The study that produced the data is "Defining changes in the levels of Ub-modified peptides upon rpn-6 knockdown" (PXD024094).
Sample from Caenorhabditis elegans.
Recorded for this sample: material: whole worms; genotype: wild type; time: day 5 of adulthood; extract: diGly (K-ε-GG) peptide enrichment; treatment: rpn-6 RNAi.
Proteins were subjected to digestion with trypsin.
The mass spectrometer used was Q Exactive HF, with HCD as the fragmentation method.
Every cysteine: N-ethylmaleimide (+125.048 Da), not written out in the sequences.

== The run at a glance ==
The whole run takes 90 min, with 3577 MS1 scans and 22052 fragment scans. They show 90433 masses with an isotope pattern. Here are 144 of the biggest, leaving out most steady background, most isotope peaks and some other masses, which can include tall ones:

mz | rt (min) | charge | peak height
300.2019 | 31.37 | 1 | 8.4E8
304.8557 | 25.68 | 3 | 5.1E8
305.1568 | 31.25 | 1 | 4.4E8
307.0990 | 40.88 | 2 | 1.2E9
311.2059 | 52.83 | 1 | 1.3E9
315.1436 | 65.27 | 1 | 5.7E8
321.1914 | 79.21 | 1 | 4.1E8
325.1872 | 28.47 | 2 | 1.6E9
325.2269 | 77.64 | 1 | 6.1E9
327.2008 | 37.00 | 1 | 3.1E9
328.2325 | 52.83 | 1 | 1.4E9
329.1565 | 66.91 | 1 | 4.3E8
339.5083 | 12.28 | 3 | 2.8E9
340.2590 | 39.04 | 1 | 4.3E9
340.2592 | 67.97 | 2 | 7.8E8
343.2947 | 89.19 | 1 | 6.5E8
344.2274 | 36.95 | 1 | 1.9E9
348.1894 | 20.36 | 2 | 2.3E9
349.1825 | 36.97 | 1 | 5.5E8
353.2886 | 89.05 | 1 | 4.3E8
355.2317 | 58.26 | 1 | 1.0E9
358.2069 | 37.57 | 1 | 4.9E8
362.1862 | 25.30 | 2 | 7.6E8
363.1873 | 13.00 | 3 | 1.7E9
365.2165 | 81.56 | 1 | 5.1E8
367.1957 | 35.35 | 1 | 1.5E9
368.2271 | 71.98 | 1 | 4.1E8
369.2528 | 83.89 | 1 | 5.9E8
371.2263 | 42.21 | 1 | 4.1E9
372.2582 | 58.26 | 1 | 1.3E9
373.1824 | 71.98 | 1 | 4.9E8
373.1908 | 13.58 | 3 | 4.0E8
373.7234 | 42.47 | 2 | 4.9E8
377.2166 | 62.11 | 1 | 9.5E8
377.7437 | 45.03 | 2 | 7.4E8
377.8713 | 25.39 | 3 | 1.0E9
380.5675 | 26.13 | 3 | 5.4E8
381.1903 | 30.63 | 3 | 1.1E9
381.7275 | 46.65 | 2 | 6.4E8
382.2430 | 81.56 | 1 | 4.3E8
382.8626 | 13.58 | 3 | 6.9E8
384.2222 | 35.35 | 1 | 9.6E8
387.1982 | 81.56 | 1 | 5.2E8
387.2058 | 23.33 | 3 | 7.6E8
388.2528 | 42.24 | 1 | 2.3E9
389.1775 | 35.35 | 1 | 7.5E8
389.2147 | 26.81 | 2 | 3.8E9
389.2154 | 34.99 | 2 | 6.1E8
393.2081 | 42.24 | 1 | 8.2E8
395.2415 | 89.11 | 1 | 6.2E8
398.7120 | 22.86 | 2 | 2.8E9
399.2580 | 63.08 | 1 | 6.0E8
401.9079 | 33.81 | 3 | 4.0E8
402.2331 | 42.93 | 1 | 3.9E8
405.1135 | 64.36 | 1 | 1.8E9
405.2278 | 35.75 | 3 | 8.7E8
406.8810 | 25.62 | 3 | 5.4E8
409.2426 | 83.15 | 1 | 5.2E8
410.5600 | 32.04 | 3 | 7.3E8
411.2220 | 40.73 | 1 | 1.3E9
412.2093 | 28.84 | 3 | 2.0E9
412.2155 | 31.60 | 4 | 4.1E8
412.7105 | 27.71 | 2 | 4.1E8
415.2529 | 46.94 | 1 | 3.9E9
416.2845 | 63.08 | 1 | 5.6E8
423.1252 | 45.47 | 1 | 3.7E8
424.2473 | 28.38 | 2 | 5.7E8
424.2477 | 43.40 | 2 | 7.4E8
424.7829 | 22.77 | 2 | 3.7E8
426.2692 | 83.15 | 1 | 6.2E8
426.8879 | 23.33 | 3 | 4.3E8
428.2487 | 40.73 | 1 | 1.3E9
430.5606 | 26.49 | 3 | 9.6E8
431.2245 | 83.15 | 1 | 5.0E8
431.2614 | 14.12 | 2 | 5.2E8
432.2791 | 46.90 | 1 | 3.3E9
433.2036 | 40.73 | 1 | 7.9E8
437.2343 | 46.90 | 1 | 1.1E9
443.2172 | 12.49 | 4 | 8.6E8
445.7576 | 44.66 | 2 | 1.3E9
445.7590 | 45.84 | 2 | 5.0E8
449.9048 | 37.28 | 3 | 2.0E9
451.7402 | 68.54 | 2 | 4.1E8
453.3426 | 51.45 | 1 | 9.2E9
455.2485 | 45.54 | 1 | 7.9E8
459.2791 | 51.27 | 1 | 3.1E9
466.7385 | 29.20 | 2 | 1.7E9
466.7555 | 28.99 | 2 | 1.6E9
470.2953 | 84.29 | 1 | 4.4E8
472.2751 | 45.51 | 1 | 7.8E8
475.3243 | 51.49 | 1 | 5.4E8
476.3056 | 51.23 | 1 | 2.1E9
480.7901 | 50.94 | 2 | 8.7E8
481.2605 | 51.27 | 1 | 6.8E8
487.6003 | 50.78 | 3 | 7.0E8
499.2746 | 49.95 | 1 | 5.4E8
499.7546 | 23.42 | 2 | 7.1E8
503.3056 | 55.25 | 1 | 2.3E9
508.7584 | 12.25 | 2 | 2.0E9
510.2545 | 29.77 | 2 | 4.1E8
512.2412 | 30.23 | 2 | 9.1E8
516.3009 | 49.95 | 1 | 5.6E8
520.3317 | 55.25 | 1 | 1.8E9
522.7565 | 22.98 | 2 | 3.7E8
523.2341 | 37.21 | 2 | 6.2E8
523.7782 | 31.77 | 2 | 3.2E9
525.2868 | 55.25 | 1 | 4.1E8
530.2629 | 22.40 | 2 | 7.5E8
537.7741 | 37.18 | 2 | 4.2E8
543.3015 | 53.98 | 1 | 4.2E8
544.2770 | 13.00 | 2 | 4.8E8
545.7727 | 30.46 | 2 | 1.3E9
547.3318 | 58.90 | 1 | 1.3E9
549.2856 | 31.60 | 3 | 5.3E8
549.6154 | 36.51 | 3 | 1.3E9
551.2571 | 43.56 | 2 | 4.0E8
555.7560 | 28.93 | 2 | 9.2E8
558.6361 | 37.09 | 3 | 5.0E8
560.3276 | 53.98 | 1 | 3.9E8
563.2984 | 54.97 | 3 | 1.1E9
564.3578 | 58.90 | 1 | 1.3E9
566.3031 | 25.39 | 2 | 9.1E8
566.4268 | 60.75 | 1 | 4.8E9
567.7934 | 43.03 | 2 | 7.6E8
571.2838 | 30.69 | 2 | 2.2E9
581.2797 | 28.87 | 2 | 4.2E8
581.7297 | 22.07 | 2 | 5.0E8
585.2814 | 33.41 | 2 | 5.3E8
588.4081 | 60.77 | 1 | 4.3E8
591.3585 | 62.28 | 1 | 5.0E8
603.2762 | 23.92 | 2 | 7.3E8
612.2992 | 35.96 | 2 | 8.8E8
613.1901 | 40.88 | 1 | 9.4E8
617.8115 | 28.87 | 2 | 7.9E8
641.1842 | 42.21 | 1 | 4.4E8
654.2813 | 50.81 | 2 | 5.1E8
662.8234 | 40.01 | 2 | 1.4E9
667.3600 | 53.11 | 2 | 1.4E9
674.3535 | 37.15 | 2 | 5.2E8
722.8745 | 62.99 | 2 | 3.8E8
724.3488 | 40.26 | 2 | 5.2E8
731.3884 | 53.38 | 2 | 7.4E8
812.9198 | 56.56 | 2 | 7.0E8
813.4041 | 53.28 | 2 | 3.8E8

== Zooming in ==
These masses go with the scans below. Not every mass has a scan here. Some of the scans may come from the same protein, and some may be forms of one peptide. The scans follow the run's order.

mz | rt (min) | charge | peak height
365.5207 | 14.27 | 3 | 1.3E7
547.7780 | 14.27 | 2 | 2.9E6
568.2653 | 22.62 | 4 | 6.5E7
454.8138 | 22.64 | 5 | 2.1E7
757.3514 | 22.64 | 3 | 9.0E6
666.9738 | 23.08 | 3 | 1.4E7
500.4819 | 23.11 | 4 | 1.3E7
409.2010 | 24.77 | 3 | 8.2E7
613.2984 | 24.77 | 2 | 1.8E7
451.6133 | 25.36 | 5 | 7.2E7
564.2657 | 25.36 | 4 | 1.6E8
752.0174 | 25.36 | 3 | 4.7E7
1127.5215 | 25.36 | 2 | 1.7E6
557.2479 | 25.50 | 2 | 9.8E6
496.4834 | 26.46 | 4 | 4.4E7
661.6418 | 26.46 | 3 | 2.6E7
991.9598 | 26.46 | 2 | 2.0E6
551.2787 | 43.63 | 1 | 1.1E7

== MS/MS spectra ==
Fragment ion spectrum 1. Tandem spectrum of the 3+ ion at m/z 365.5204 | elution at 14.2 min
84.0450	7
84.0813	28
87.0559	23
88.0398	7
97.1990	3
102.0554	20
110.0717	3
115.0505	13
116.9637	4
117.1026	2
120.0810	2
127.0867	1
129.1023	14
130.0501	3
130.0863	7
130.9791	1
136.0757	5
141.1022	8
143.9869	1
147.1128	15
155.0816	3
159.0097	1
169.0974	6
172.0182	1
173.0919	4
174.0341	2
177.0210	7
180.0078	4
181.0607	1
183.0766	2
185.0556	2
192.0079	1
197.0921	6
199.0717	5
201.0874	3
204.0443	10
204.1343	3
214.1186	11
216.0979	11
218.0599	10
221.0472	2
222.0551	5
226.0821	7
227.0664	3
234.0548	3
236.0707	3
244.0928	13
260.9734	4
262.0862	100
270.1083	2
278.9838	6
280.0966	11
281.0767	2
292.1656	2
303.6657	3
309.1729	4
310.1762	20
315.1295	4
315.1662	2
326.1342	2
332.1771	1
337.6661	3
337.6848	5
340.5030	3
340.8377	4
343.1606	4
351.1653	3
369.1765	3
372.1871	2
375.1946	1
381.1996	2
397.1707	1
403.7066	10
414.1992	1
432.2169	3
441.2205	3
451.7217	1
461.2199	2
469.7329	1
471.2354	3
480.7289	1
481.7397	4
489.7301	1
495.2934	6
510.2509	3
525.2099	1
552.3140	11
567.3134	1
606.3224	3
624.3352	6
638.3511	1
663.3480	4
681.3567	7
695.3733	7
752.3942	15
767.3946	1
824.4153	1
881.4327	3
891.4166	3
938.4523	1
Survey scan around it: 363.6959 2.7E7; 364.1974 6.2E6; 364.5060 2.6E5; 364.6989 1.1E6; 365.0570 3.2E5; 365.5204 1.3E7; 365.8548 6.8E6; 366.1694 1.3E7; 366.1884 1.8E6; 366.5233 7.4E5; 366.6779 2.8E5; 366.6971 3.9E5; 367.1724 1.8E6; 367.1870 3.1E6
Possible identities:
* VNEAEK(gg)YK, 0.99
Matched peaks: 147.1128 y1 | 310.1762 y2 | 552.3140 y3 | 681.3567 y4 | 752.3942 y5 | 881.4327 y6 | 441.2205 y6^2 | 214.1186 b2 | 343.1606 b3 | 414.1992 b4 | 129.1023 y1-18 | 130.0863 y1-17 | 292.1656 y2-18 | 663.3480 y4-18 | 332.1771 y4-18^2 | 432.2169 y6-18^2 | 489.7301 y7-17^2 | 197.0921 b2-17 | 326.1342 b3-17 | 397.1707 b4-17 | 315.1662 a3 | 315.1295 internal NEA | 84.0450 imm(E-18) | 84.0813 imm(K-17) | 87.0559 imm(N) | 102.0554 imm(E) | 136.0757 imm(Y)

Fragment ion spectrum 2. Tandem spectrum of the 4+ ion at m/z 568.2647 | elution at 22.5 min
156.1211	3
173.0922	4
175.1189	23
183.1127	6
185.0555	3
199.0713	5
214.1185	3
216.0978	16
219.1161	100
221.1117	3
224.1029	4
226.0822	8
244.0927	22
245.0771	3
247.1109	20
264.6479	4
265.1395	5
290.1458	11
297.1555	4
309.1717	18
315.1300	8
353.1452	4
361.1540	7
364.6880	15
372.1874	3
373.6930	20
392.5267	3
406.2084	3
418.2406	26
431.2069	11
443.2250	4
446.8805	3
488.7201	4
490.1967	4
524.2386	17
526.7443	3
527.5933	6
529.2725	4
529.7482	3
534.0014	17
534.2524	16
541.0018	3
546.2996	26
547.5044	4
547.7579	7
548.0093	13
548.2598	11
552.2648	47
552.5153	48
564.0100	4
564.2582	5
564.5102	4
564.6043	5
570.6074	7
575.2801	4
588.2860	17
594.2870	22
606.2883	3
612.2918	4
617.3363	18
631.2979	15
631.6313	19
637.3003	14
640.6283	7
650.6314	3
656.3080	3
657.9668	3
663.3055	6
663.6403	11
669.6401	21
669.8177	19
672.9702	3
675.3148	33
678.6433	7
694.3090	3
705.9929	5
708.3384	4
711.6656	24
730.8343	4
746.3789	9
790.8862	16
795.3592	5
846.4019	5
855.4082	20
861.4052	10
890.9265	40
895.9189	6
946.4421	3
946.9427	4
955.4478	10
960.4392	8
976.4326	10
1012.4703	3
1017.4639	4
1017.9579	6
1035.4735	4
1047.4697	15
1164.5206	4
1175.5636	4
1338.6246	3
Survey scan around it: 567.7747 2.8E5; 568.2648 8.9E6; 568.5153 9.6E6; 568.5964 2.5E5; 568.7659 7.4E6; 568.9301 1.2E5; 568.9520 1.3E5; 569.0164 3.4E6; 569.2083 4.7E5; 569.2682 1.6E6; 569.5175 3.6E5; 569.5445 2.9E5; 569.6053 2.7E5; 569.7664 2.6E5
Possible identities:
* M(ox)VNEAEK(gg)YKADDEAQKDR, 0.99
Matched peaks: 175.1189 y1 | 290.1458 y2 | 418.2406 y3 | 546.2996 y4 | 617.3363 y5 | 309.1717 y5^2 | 746.3789 y6 | 373.6930 y6^2 | 861.4052 y7 | 431.2069 y7^2 | 976.4326 y8 | 488.7201 y8^2 | 1047.4697 y9 | 524.2386 y9^2 | 1175.5636 y10 | 588.2860 y10^2 | 392.5267 y10^3 | 1338.6246 y11 | 669.8177 y11^2 | 446.8805 y11^3 | 790.8862 y12^2 | 527.5933 y12^3 | 855.4082 y13^2 | 570.6074 y13^3 | 890.9265 y14^2 | 594.2870 y14^3 | 955.4478 y15^2 | 637.3003 y15^3 | 1012.4703 y16^2 | 675.3148 y16^3 | 708.3384 y17^3 | 247.1109 b2 | 361.1540 b3 | 490.1967 b4 | 612.2918 b9^2 | 529.2725 y4-17 | 264.6479 y4-18^2 | 265.1395 y4-17^2 | 364.6880 y6-18^2 | 846.4019 y13-18^2 | 946.4421 y15-18^2 | 946.9427 y15-17^2 | 183.1127 b2-64 | 297.1555 b3-64 | 219.1161 a2 | 552.2648 precursor-64^4 | 564.0100 precursor-17^4 | 214.1185 internal VN | 216.0978 internal NE-28 | 226.0822 internal NE-18 | 244.0927 internal NE | 245.0771 internal DE | 315.1300 internal NEA | 372.1874 internal EK(gg) | 406.2084 internal K(gg)Y | 443.2250 internal AEK(gg) | 606.2883 internal AEK(gg)Y | 552.5153 precursor-64^4 13C | 564.2582 precursor-17^4 13C | 564.5102 precursor-17^4 13C2

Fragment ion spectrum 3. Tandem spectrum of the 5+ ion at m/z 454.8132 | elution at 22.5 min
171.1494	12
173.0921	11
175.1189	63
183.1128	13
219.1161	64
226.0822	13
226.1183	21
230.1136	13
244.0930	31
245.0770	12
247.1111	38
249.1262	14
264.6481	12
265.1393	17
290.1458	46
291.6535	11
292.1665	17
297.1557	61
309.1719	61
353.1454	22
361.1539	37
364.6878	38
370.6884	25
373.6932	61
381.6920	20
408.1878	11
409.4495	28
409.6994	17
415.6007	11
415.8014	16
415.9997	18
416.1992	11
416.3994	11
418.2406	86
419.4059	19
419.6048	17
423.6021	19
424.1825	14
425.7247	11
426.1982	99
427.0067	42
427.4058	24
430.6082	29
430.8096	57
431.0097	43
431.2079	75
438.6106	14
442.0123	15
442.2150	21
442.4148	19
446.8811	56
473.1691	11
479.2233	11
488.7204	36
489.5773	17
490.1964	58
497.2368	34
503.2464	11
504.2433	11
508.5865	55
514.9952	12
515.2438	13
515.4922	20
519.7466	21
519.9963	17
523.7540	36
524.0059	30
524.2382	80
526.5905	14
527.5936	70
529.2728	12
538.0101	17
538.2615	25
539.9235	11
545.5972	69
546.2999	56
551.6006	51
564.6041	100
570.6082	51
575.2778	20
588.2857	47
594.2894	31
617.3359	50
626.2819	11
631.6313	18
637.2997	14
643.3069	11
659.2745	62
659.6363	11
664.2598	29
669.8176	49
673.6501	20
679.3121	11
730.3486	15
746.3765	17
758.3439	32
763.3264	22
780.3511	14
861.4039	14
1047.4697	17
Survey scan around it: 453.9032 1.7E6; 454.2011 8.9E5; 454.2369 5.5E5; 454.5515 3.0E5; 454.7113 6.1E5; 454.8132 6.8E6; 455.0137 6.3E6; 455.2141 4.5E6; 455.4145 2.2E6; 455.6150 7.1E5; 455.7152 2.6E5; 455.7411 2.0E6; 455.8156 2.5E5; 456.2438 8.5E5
The same neutral mass as scan 2, at another charge and at about the same time. Recurring here: scan 2's y9^2, y10^2, y11^2, y11^3, y12^3, y13^3, y14^3 and y15^3.
Possible identities:
* M(ox)VNEAEK(gg)YKADDEAQKDR, 0.99
Matched peaks: 175.1189 y1 | 290.1458 y2 | 418.2406 y3 | 546.2999 y4 | 617.3359 y5 | 309.1719 y5^2 | 746.3765 y6 | 373.6932 y6^2 | 861.4039 y7 | 431.2079 y7^2 | 488.7204 y8^2 | 1047.4697 y9 | 524.2382 y9^2 | 588.2857 y10^2 | 669.8176 y11^2 | 446.8811 y11^3 | 527.5936 y12^3 | 570.6082 y13^3 | 594.2894 y14^3 | 637.2997 y15^3 | 247.1111 b2 | 361.1539 b3 | 490.1964 b4 | 529.2728 y4-17 | 264.6481 y4-18^2 | 265.1393 y4-17^2 | 364.6878 y6-18^2 | 183.1128 b2-64 | 297.1557 b3-64 | 426.1982 b4-64 | 473.1691 b4-17 | 497.2368 b5-64 | 626.2819 b6-64 | 219.1161 a2 | 442.0123 precursor-64^5 | 226.0822 internal NE-18 | 244.0930 internal NE | 245.0770 internal DE | 292.1665 internal YK | 442.2150 precursor-64^5 13C | 442.4148 precursor-64^5 13C2

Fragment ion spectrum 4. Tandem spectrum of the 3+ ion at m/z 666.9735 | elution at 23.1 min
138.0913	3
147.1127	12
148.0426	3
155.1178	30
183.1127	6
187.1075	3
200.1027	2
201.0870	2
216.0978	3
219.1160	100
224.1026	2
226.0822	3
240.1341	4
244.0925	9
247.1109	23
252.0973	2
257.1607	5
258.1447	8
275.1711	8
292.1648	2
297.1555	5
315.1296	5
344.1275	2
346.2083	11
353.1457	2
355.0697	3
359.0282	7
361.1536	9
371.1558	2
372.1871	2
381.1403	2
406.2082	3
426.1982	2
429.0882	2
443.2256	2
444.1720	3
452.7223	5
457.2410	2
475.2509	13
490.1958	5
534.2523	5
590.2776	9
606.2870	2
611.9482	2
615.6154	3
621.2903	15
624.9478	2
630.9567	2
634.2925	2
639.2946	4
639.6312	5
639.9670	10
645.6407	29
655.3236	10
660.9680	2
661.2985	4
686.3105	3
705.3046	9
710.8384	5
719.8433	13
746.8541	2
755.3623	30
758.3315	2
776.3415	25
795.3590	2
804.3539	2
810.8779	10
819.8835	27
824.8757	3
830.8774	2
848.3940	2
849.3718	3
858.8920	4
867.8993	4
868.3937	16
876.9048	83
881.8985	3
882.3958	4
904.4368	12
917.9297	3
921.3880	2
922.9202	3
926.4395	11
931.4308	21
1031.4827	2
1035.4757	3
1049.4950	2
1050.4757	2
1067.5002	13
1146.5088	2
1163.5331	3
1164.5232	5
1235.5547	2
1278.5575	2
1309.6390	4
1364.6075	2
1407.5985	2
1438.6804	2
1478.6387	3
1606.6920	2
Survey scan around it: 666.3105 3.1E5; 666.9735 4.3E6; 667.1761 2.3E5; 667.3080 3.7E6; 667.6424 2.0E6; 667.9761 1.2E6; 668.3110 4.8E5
Relative to scan 3, this peptide measures about 271.13 Da lighter. Shared peaks include scan 3's b2, b3 and b4. Shifted by that mass: that scan's y3 to 147.1127 (y1 here), y4 to 275.1711 (y2 here), y5 to 346.2083 (y3 here), y6 to 475.2509 (y4 here), y7 to 590.2776 (y5 here).
Possible identities:
* M(ox)VNEAEK(gg)YKADDEAQK, 0.99
Matched peaks: 147.1127 y1 | 275.1711 y2 | 138.0913 y2^2 | 346.2083 y3 | 475.2509 y4 | 590.2776 y5 | 705.3046 y6 | 776.3415 y7 | 904.4368 y8 | 452.7223 y8^2 | 1067.5002 y9 | 534.2523 y9^2 | 1309.6390 y10 | 655.3236 y10^2 | 1438.6804 y11 | 719.8433 y11^2 | 755.3623 y12^2 | 819.8835 y13^2 | 876.9048 y14^2 | 926.4395 y15^2 | 247.1109 b2 | 361.1536 b3 | 490.1958 b4 | 257.1607 y2-18 | 258.1447 y2-17 | 457.2410 y4-18 | 758.3315 y7-18 | 1049.4950 y9-18 | 1050.4757 y9-17 | 710.8384 y11-18^2 | 746.8541 y12-17^2 | 810.8779 y13-18^2 | 867.8993 y14-18^2 | 868.3937 y14-17^2 | 917.9297 y15-17^2 | 183.1127 b2-64 | 297.1555 b3-64 | 344.1275 b3-17 | 426.1982 b4-64 | 1031.4827 b8-64 | 639.2946 b10-17^2 | 219.1160 a2 | 645.6407 precursor-64^3 | 660.9680 precursor-18^3 | 661.2985 precursor-17^3 | 200.1027 internal AQ | 201.0870 internal EA | 216.0978 internal NE-28 | 226.0822 internal NE-18 | 244.0925 internal NE | 292.1648 internal YK | 315.1296 internal NEA | 372.1871 internal EK(gg) | 406.2082 internal K(gg)Y | 443.2256 internal AEK(gg) | 444.1720 internal NEAE | 606.2870 internal AEK(gg)Y

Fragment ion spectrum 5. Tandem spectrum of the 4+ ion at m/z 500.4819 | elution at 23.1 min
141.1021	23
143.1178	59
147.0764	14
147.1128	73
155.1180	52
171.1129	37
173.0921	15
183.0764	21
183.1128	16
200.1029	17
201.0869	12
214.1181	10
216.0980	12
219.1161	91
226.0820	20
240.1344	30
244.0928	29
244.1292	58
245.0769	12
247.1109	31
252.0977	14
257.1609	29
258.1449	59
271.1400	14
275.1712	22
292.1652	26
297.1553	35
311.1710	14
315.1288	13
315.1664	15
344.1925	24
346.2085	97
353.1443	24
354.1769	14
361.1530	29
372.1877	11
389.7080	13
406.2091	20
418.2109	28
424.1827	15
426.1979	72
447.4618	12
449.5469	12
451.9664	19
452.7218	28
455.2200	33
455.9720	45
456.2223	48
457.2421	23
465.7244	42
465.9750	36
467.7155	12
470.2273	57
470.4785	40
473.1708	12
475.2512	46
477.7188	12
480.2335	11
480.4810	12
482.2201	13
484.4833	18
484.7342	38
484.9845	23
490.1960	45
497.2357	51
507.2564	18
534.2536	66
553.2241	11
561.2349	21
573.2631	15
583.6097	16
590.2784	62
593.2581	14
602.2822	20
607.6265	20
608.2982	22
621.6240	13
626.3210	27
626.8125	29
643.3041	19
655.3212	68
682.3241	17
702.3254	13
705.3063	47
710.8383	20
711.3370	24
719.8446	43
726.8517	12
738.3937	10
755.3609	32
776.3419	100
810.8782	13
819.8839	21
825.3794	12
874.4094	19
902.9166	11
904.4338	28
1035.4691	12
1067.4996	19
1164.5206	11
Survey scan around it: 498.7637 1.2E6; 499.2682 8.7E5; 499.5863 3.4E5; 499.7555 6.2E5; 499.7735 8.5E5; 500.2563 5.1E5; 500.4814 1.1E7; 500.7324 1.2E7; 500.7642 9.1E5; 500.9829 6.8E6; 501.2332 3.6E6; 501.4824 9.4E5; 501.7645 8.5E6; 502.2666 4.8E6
Same neutral mass as scan 4, at another charge and at about the same time. Shared peaks include that scan's y8, y8^2, y9, y9^2, y10^2, y11^2, y12^2 and y13^2.
Possible identities:
* M(ox)VNEAEK(gg)YKADDEAQK, 0.99
Matched peaks: 147.1128 y1 | 275.1712 y2 | 346.2085 y3 | 475.2512 y4 | 590.2784 y5 | 705.3063 y6 | 776.3419 y7 | 904.4338 y8 | 452.7218 y8^2 | 1067.4996 y9 | 534.2536 y9^2 | 655.3212 y10^2 | 719.8446 y11^2 | 480.2335 y11^3 | 755.3609 y12^2 | 819.8839 y13^2 | 247.1109 b2 | 361.1530 b3 | 490.1960 b4 | 561.2349 b5 | 257.1609 y2-18 | 258.1449 y2-17 | 457.2421 y4-18 | 710.8383 y11-18^2 | 711.3370 y11-17^2 | 810.8782 y13-18^2 | 183.1128 b2-64 | 297.1553 b3-64 | 426.1979 b4-64 | 473.1708 b4-17 | 497.2357 b5-64 | 219.1161 a2 | 484.4833 precursor-64^4 | 173.0921 internal EA-28 | 183.0764 internal EA-18 | 200.1029 internal AQ | 201.0869 internal EA | 214.1181 internal VN | 216.0980 internal NE-28 | 226.0820 internal NE-18 | 244.0928 internal NE | 245.0769 internal DE | 292.1652 internal YK | 315.1288 internal NEA | 315.1664 internal KAD | 344.1925 internal EK(gg)-28 | 354.1769 internal EK(gg)-18 | 372.1877 internal EK(gg) | 406.2091 internal K(gg)Y | 484.7342 precursor-64^4 13C | 484.9845 precursor-64^4 13C2

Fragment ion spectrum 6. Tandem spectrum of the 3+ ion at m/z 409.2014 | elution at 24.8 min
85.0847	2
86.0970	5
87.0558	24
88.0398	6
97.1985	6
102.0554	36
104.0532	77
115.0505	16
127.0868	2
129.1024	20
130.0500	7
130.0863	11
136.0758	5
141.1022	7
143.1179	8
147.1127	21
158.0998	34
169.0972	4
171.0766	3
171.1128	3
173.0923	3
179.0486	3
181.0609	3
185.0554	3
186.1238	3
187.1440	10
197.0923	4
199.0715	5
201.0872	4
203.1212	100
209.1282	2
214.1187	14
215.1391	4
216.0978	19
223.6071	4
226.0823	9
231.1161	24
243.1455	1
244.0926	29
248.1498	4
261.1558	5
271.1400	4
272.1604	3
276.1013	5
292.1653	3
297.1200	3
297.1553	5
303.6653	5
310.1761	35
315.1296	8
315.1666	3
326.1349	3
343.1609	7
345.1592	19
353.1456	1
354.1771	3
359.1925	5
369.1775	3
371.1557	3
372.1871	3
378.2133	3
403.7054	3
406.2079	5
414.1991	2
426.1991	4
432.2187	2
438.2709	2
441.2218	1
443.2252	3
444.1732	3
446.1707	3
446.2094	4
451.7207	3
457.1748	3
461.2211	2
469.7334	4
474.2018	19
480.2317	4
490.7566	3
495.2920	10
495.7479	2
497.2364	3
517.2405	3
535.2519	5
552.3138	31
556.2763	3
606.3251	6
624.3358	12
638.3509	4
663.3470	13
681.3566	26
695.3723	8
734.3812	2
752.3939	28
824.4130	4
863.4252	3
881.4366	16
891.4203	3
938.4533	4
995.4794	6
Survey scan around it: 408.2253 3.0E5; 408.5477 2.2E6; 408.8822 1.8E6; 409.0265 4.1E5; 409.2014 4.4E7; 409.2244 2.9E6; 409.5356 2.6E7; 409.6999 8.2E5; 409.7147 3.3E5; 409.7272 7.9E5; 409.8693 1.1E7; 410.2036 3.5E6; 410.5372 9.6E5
Relative to scan 1, the neutral mass is about 131.04 Da heavier. Recurring here: scan 1's y1, y2, y3, y4, y5, y6 and y6^2. Moved by the same mass: scan 1's b2 to 345.1592 (b3 here), b3 to 474.2018 (b4 here).
Possible identities:
* MVNEAEK(gg)YK, 0.99
Matched peaks: 147.1127 y1 | 310.1761 y2 | 552.3138 y3 | 681.3566 y4 | 752.3939 y5 | 881.4366 y6 | 441.2218 y6^2 | 995.4794 y7 | 231.1161 b2 | 345.1592 b3 | 474.2018 b4 | 129.1024 y1-18 | 130.0863 y1-17 | 292.1653 y2-18 | 663.3470 y4-18 | 734.3812 y5-18 | 863.4252 y6-18 | 432.2187 y6-18^2 | 457.1748 b4-17 | 203.1212 a2 | 446.2094 a4 | 173.0923 internal EA-28 | 186.1238 internal VN-28 | 201.0872 internal EA | 214.1187 internal VN | 216.0978 internal NE-28 | 226.0823 internal NE-18 | 244.0926 internal NE | 297.1200 internal NEA-18 | 315.1296 internal NEA | 343.1609 internal VNE | 354.1771 internal EK(gg)-18 | 372.1871 internal EK(gg) | 378.2133 internal K(gg)Y-28 | 406.2079 internal K(gg)Y | 414.1991 internal VNEA | 443.2252 internal AEK(gg) | 444.1732 internal NEAE | 517.2405 internal EK(gg)Y-18 | 535.2519 internal EK(gg)Y | 87.0558 imm(N) | 102.0554 imm(E) | 104.0532 imm(M) | 136.0758 imm(Y)

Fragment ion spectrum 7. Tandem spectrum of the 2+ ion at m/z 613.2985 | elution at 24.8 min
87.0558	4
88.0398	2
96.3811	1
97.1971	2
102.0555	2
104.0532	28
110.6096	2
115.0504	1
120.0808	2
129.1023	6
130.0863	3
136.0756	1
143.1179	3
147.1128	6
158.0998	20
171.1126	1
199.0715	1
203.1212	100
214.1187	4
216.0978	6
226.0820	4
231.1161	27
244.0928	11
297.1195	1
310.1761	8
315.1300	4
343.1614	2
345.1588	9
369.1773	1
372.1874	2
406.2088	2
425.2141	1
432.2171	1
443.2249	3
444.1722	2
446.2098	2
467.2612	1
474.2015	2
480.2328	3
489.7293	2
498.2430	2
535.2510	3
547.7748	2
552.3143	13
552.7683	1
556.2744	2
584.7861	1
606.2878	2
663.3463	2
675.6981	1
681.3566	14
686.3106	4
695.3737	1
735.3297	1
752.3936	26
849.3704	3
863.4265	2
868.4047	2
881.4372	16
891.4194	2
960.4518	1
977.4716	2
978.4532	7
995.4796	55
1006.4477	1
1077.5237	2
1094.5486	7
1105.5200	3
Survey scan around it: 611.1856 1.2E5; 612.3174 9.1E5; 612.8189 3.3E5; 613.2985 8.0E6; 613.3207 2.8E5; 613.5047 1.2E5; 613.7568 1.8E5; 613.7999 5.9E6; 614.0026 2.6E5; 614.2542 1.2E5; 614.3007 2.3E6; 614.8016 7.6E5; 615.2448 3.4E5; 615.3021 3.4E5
Same neutral mass as scan 6, at another charge and at about the same time. The peaks in common include that scan's b4, y1, y2, y3, y4, y5, y6 and y7.
Possible identities:
* MVNEAEK(gg)YK, 0.99
Matched peaks: 147.1128 y1 | 310.1761 y2 | 552.3143 y3 | 681.3566 y4 | 752.3936 y5 | 881.4372 y6 | 995.4796 y7 | 498.2430 y7^2 | 1094.5486 y8 | 547.7748 y8^2 | 231.1161 b2 | 345.1588 b3 | 474.2015 b4 | 129.1023 y1-18 | 130.0863 y1-17 | 663.3463 y4-18 | 863.4265 y6-18 | 432.2171 y6-18^2 | 977.4716 y7-18 | 978.4532 y7-17 | 489.7293 y7-17^2 | 1077.5237 y8-17 | 203.1212 a2 | 446.2098 a4 | 214.1187 internal VN | 216.0978 internal NE-28 | 226.0820 internal NE-18 | 244.0928 internal NE | 297.1195 internal NEA-18 | 315.1300 internal NEA | 343.1614 internal VNE | 372.1874 internal EK(gg) | 406.2088 internal K(gg)Y | 425.2141 internal AEK(gg)-18 | 443.2249 internal AEK(gg) | 444.1722 internal NEAE | 535.2510 internal EK(gg)Y | 606.2878 internal AEK(gg)Y | 87.0558 imm(N) | 102.0555 imm(E) | 104.0532 imm(M) | 136.0756 imm(Y)

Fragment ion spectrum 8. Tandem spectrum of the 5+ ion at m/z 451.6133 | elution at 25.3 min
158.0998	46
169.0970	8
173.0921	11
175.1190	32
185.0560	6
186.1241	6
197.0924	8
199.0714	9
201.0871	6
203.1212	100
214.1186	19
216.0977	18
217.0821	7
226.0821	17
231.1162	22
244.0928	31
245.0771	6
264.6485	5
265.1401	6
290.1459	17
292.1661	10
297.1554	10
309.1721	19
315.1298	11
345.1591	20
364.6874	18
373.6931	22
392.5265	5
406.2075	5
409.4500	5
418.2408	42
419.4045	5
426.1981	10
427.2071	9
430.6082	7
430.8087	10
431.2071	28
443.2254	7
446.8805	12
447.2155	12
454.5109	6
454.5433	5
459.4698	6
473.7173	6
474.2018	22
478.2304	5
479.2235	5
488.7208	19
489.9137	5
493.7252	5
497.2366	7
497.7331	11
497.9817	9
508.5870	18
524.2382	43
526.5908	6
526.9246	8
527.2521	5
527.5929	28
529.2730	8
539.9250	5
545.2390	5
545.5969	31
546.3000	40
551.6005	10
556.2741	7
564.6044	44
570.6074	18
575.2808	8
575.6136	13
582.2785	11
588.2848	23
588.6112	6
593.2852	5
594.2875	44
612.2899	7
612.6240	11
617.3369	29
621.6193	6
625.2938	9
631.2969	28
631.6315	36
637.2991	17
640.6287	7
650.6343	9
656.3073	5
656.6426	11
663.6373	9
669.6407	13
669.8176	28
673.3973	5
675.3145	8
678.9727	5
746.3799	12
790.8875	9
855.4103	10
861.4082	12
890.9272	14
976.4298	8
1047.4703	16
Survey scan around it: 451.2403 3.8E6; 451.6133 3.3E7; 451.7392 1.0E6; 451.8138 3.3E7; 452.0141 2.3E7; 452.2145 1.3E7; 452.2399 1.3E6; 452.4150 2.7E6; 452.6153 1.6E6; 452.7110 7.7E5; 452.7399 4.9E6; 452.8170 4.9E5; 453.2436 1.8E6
Compared with scan 3, the neutral mass is about 16.00 Da lighter. Shared peaks include that scan's y9^2, y10^2, y11^2, y11^3, y12^3, y13^3, y14^3 and y15^3. Shifted by that mass: scan 3's b2 to 231.1162, b3 to 345.1591, b4 to 474.2018.
Possible identities:
* MVNEAEK(gg)YKADDEAQKDR, 0.99
Matched peaks: 175.1190 y1 | 290.1459 y2 | 418.2408 y3 | 546.3000 y4 | 617.3369 y5 | 309.1721 y5^2 | 746.3799 y6 | 373.6931 y6^2 | 861.4082 y7 | 431.2071 y7^2 | 976.4298 y8 | 488.7208 y8^2 | 1047.4703 y9 | 524.2382 y9^2 | 588.2848 y10^2 | 392.5265 y10^3 | 669.8176 y11^2 | 446.8805 y11^3 | 790.8875 y12^2 | 527.5929 y12^3 | 855.4103 y13^2 | 570.6074 y13^3 | 890.9272 y14^2 | 594.2875 y14^3 | 637.2991 y15^3 | 675.3145 y16^3 | 231.1162 b2 | 345.1591 b3 | 474.2018 b4 | 545.2390 b5 | 529.2730 y4-17 | 264.6485 y4-18^2 | 265.1401 y4-17^2 | 364.6874 y6-18^2 | 631.2969 b10-17^2 | 203.1212 a2 | 173.0921 internal EA-28 | 186.1241 internal VN-28 | 201.0871 internal EA | 214.1186 internal VN | 216.0977 internal NE-28 | 217.0821 internal DE-28 | 226.0821 internal NE-18 | 244.0928 internal NE | 245.0771 internal DE | 292.1661 internal YK | 315.1298 internal NEA | 406.2075 internal K(gg)Y | 443.2254 internal AEK(gg) | 478.2304 internal YKAD | 447.2155 y11^3 13C

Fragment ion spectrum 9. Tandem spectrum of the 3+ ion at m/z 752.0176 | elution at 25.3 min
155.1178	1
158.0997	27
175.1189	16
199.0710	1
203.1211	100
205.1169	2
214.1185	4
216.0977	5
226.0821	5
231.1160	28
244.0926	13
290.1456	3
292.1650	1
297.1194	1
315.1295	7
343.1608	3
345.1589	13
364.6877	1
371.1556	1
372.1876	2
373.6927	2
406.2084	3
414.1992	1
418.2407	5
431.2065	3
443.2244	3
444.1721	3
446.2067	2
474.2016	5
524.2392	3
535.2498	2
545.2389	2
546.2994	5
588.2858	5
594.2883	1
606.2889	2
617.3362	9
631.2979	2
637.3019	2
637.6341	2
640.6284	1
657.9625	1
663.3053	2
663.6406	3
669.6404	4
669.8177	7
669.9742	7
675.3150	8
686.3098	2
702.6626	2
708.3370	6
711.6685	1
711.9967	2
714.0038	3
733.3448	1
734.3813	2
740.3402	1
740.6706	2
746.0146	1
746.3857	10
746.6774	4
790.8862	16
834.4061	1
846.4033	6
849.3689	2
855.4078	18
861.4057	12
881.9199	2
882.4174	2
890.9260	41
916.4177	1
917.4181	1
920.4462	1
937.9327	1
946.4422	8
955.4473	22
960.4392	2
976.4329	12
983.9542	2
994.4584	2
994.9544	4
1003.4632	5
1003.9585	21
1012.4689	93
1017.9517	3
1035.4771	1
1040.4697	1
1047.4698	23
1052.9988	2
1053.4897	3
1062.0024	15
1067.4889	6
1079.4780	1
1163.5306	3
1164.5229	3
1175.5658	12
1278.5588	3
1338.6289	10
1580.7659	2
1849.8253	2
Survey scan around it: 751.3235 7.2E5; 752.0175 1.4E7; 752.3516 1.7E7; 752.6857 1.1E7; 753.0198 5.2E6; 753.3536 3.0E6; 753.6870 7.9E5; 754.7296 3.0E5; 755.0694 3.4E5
Same neutral mass as scan 8, at another charge and at about the same time. Shared peaks include scan 8's y9^2, y10^2, y11^2, y12^2, y13^2, y14^2, y15^3 and y16^3.
Possible identities:
* MVNEAEK(gg)YKADDEAQKDR, 0.99
Matched peaks: 175.1189 y1 | 290.1456 y2 | 418.2407 y3 | 546.2994 y4 | 617.3362 y5 | 746.3857 y6 | 373.6927 y6^2 | 861.4057 y7 | 431.2065 y7^2 | 976.4329 y8 | 1047.4698 y9 | 524.2392 y9^2 | 1175.5658 y10 | 588.2858 y10^2 | 1338.6289 y11 | 669.8177 y11^2 | 1580.7659 y12 | 790.8862 y12^2 | 855.4078 y13^2 | 890.9260 y14^2 | 955.4473 y15^2 | 637.3019 y15^3 | 1012.4689 y16^2 | 675.3150 y16^3 | 1062.0024 y17^2 | 708.3370 y17^3 | 231.1160 b2 | 345.1589 b3 | 474.2016 b4 | 545.2389 b5 | 916.4177 b7 | 1079.4780 b8 | 1040.4697 b17^2 | 364.6877 y6-18^2 | 846.4033 y13-18^2 | 881.9199 y14-18^2 | 882.4174 y14-17^2 | 946.4422 y15-18^2 | 1003.4632 y16-18^2 | 1003.9585 y16-17^2 | 1052.9988 y17-18^2 | 1053.4897 y17-17^2 | 631.2979 b10-17^2 | 203.1211 a2 | 446.2067 a4 | 746.0146 precursor-18^3 | 214.1185 internal VN | 216.0977 internal NE-28 | 226.0821 internal NE-18 | 244.0926 internal NE | 292.1650 internal YK | 297.1194 internal NEA-18 | 315.1295 internal NEA | 343.1608 internal VNE | 372.1876 internal EK(gg) | 406.2084 internal K(gg)Y | 414.1992 internal VNEA | 443.2244 internal AEK(gg) | 444.1721 internal NEAE | 535.2498 internal EK(gg)Y | 606.2889 internal AEK(gg)Y | 637.6341 y15^3 13C | 917.4181 b7 13C

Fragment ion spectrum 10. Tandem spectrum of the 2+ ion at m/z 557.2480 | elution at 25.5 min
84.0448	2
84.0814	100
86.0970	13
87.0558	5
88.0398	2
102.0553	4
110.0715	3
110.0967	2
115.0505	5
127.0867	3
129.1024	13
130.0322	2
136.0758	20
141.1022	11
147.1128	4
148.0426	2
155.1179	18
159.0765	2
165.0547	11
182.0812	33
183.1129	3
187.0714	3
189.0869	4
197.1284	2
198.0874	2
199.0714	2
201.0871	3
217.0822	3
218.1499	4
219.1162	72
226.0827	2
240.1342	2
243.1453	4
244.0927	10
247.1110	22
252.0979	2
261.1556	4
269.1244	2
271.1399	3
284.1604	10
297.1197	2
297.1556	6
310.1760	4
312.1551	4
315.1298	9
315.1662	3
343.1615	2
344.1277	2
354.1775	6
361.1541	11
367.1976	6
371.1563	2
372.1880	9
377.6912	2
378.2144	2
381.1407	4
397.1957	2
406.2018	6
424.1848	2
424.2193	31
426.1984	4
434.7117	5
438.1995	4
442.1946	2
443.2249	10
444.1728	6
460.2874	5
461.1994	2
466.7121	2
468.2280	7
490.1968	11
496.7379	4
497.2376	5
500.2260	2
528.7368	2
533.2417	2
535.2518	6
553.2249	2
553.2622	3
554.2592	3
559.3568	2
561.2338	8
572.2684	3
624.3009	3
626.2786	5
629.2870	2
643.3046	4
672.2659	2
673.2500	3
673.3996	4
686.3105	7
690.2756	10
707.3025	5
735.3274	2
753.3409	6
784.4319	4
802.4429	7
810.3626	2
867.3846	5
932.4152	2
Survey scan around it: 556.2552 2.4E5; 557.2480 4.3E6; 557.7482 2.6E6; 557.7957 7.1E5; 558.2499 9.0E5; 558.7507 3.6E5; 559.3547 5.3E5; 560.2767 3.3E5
Compared with scan 5, the neutral mass is about 885.42 Da lighter. Shared peaks include scan 5's b2, b3, b4 and b5. Moved by the same mass: that scan's y9 to 182.0812 (y1 here).
Possible identities:
* M(ox)VNEAEK(gg)Y, 0.99
Matched peaks: 182.0812 y1 | 424.2193 y2 | 553.2622 y3 | 624.3009 y4 | 753.3409 y5 | 867.3846 y6 | 247.1110 b2 | 361.1541 b3 | 490.1968 b4 | 561.2338 b5 | 690.2756 b6 | 932.4152 b7 | 466.7121 b7^2 | 535.2518 y3-18 | 735.3274 y5-18 | 183.1129 b2-64 | 297.1556 b3-64 | 344.1277 b3-17 | 426.1984 b4-64 | 497.2376 b5-64 | 626.2786 b6-64 | 672.2659 b6-18 | 673.2500 b6-17 | 219.1162 a2 | 533.2417 a5 | 297.1197 internal NEA-18 | 315.1298 internal NEA | 343.1615 internal VNE | 443.2249 internal AEK(gg) | 444.1728 internal NEAE | 572.2684 internal EAEK(gg) | 84.0448 imm(E-18) | 87.0558 imm(N) | 102.0553 imm(E) | 136.0758 imm(Y)

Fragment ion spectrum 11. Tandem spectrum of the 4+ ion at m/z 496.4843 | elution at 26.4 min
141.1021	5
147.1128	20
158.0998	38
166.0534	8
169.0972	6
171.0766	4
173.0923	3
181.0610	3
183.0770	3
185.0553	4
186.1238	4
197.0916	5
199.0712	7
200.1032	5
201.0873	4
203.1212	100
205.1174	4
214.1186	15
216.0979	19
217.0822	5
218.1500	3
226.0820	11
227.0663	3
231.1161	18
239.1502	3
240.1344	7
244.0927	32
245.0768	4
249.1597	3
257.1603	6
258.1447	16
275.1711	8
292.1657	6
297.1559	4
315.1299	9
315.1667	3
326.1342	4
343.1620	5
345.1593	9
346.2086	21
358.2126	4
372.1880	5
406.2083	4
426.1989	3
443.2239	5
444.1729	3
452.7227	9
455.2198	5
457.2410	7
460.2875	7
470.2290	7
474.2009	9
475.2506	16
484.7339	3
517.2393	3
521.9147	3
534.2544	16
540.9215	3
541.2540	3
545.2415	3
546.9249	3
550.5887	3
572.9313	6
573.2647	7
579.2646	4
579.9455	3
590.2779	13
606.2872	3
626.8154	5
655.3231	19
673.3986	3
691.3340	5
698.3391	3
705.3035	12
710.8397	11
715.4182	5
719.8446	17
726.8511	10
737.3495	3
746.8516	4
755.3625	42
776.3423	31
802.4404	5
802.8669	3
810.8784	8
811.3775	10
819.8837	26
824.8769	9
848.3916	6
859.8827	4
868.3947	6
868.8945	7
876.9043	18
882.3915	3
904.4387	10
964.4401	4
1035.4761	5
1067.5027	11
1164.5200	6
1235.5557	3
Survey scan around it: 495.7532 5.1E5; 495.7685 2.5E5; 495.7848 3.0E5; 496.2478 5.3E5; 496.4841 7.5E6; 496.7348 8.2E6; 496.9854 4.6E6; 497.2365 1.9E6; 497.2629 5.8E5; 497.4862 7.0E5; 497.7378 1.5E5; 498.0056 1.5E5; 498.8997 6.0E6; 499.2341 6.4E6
Against scan 5, this peptide measures about 15.99 Da lighter. Recurring here: scan 5's y8, y8^2, y9, y9^2, y10^2, y11^2, y12^2 and y13^2. Shifted by that mass: that scan's b2 to 231.1161, b3 to 345.1593, b4 to 474.2009, b5 to 545.2415.
Possible identities:
* MVNEAEK(gg)YKADDEAQK, 0.99
Matched peaks: 147.1128 y1 | 275.1711 y2 | 346.2086 y3 | 475.2506 y4 | 590.2779 y5 | 705.3035 y6 | 776.3423 y7 | 904.4387 y8 | 452.7227 y8^2 | 1067.5027 y9 | 534.2544 y9^2 | 655.3231 y10^2 | 719.8446 y11^2 | 755.3625 y12^2 | 819.8837 y13^2 | 546.9249 y13^3 | 876.9043 y14^2 | 231.1161 b2 | 345.1593 b3 | 474.2009 b4 | 545.2415 b5 | 257.1603 y2-18 | 258.1447 y2-17 | 457.2410 y4-18 | 710.8397 y11-18^2 | 746.8516 y12-17^2 | 810.8784 y13-18^2 | 811.3775 y13-17^2 | 868.3947 y14-17^2 | 203.1212 a2 | 173.0923 internal EA-28 | 183.0770 internal EA-18 | 186.1238 internal VN-28 | 200.1032 internal AQ | 201.0873 internal EA | 214.1186 internal VN | 216.0979 internal NE-28 | 217.0822 internal DE-28 | 226.0820 internal NE-18 | 227.0663 internal DE-18 | 244.0927 internal NE | 245.0768 internal DE | 292.1657 internal YK | 315.1299 internal NEA | 315.1667 internal KAD | 343.1620 internal VNE | 372.1880 internal EK(gg) | 406.2083 internal K(gg)Y | 443.2239 internal AEK(gg) | 444.1729 internal NEAE | 606.2872 internal AEK(gg)Y | 868.8945 y14-17^2 13C

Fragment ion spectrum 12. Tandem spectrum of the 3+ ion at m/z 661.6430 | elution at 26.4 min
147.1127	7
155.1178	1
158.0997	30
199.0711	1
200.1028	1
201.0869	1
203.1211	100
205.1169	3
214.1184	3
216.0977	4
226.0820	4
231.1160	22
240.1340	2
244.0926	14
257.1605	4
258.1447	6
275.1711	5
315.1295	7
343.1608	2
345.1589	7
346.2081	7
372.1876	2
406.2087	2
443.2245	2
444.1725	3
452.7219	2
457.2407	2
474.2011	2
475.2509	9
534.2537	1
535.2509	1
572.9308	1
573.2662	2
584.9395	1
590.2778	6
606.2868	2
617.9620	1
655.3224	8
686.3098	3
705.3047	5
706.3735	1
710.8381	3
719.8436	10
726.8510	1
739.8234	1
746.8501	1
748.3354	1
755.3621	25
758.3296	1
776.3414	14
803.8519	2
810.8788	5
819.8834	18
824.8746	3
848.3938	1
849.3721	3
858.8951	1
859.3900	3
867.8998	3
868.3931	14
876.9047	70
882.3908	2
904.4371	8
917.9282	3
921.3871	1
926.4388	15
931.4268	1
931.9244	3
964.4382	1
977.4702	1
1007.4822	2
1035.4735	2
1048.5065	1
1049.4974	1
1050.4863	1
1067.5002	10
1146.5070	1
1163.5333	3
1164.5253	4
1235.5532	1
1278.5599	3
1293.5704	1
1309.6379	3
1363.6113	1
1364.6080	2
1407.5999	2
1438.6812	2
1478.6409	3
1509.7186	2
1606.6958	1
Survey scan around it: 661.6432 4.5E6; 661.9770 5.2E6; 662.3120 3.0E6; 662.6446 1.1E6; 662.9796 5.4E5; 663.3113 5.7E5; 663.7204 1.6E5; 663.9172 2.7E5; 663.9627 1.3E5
The same neutral mass as scan 11, at another charge and at about the same time. Shared peaks include scan 11's y8^2, y9, y9^2, y10^2, y11^2, y12^2, y13^2 and y14^2.
Possible identities:
* MVNEAEK(gg)YKADDEAQK, 0.99
Matched peaks: 147.1127 y1 | 275.1711 y2 | 346.2081 y3 | 475.2509 y4 | 590.2778 y5 | 705.3047 y6 | 776.3414 y7 | 904.4371 y8 | 452.7219 y8^2 | 1067.5002 y9 | 534.2537 y9^2 | 1309.6379 y10 | 655.3224 y10^2 | 1438.6812 y11 | 719.8436 y11^2 | 1509.7186 y12 | 755.3621 y12^2 | 819.8834 y13^2 | 876.9047 y14^2 | 584.9395 y14^3 | 926.4388 y15^2 | 617.9620 y15^3 | 231.1160 b2 | 345.1589 b3 | 474.2011 b4 | 257.1605 y2-18 | 258.1447 y2-17 | 457.2407 y4-18 | 758.3296 y7-18 | 1049.4974 y9-18 | 710.8381 y11-18^2 | 746.8501 y12-17^2 | 810.8788 y13-18^2 | 867.8998 y14-18^2 | 868.3931 y14-17^2 | 917.9282 y15-17^2 | 203.1211 a2 | 200.1028 internal AQ | 201.0869 internal EA | 214.1184 internal VN | 216.0977 internal NE-28 | 226.0820 internal NE-18 | 244.0926 internal NE | 315.1295 internal NEA | 343.1608 internal VNE | 372.1876 internal EK(gg) | 406.2087 internal K(gg)Y | 443.2245 internal AEK(gg) | 444.1725 internal NEAE | 535.2509 internal EK(gg)Y | 606.2868 internal AEK(gg)Y

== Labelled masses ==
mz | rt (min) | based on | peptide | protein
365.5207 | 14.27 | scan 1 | VNEAEK(gg)YK | hsp-1
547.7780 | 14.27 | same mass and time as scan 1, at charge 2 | VNEAEK(gg)YK | hsp-1
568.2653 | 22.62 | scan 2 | M(ox)VNEAEK(gg)YKADDEAQKDR | hsp-1
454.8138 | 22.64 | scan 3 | M(ox)VNEAEK(gg)YKADDEAQKDR | hsp-1
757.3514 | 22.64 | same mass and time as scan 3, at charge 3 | M(ox)VNEAEK(gg)YKADDEAQKDR | hsp-1
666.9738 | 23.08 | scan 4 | M(ox)VNEAEK(gg)YKADDEAQK | hsp-1
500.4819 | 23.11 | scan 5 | M(ox)VNEAEK(gg)YKADDEAQK | hsp-1
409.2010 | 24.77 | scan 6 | MVNEAEK(gg)YK | hsp-1
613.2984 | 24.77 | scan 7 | MVNEAEK(gg)YK | hsp-1
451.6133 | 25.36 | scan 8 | MVNEAEK(gg)YKADDEAQKDR | hsp-1
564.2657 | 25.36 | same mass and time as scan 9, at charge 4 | MVNEAEK(gg)YKADDEAQKDR | hsp-1
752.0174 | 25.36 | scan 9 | MVNEAEK(gg)YKADDEAQKDR | hsp-1
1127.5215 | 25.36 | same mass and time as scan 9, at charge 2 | MVNEAEK(gg)YKADDEAQKDR | hsp-1
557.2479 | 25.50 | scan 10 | M(ox)VNEAEK(gg)Y | hsp-1
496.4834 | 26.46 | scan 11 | MVNEAEK(gg)YKADDEAQK | hsp-1
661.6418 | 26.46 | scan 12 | MVNEAEK(gg)YKADDEAQK | hsp-1
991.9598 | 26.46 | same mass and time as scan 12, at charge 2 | MVNEAEK(gg)YKADDEAQK | hsp-1
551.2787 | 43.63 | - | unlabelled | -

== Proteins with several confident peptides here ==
- Scans 1, 2, 3, 4, 5, 6, 7, 8, 9, 10, 11 and 12: 5 peptides of Heat shock protein hsp-1 (hsp-1, P09446). These scans cover residues 519-536 of its 640 residues.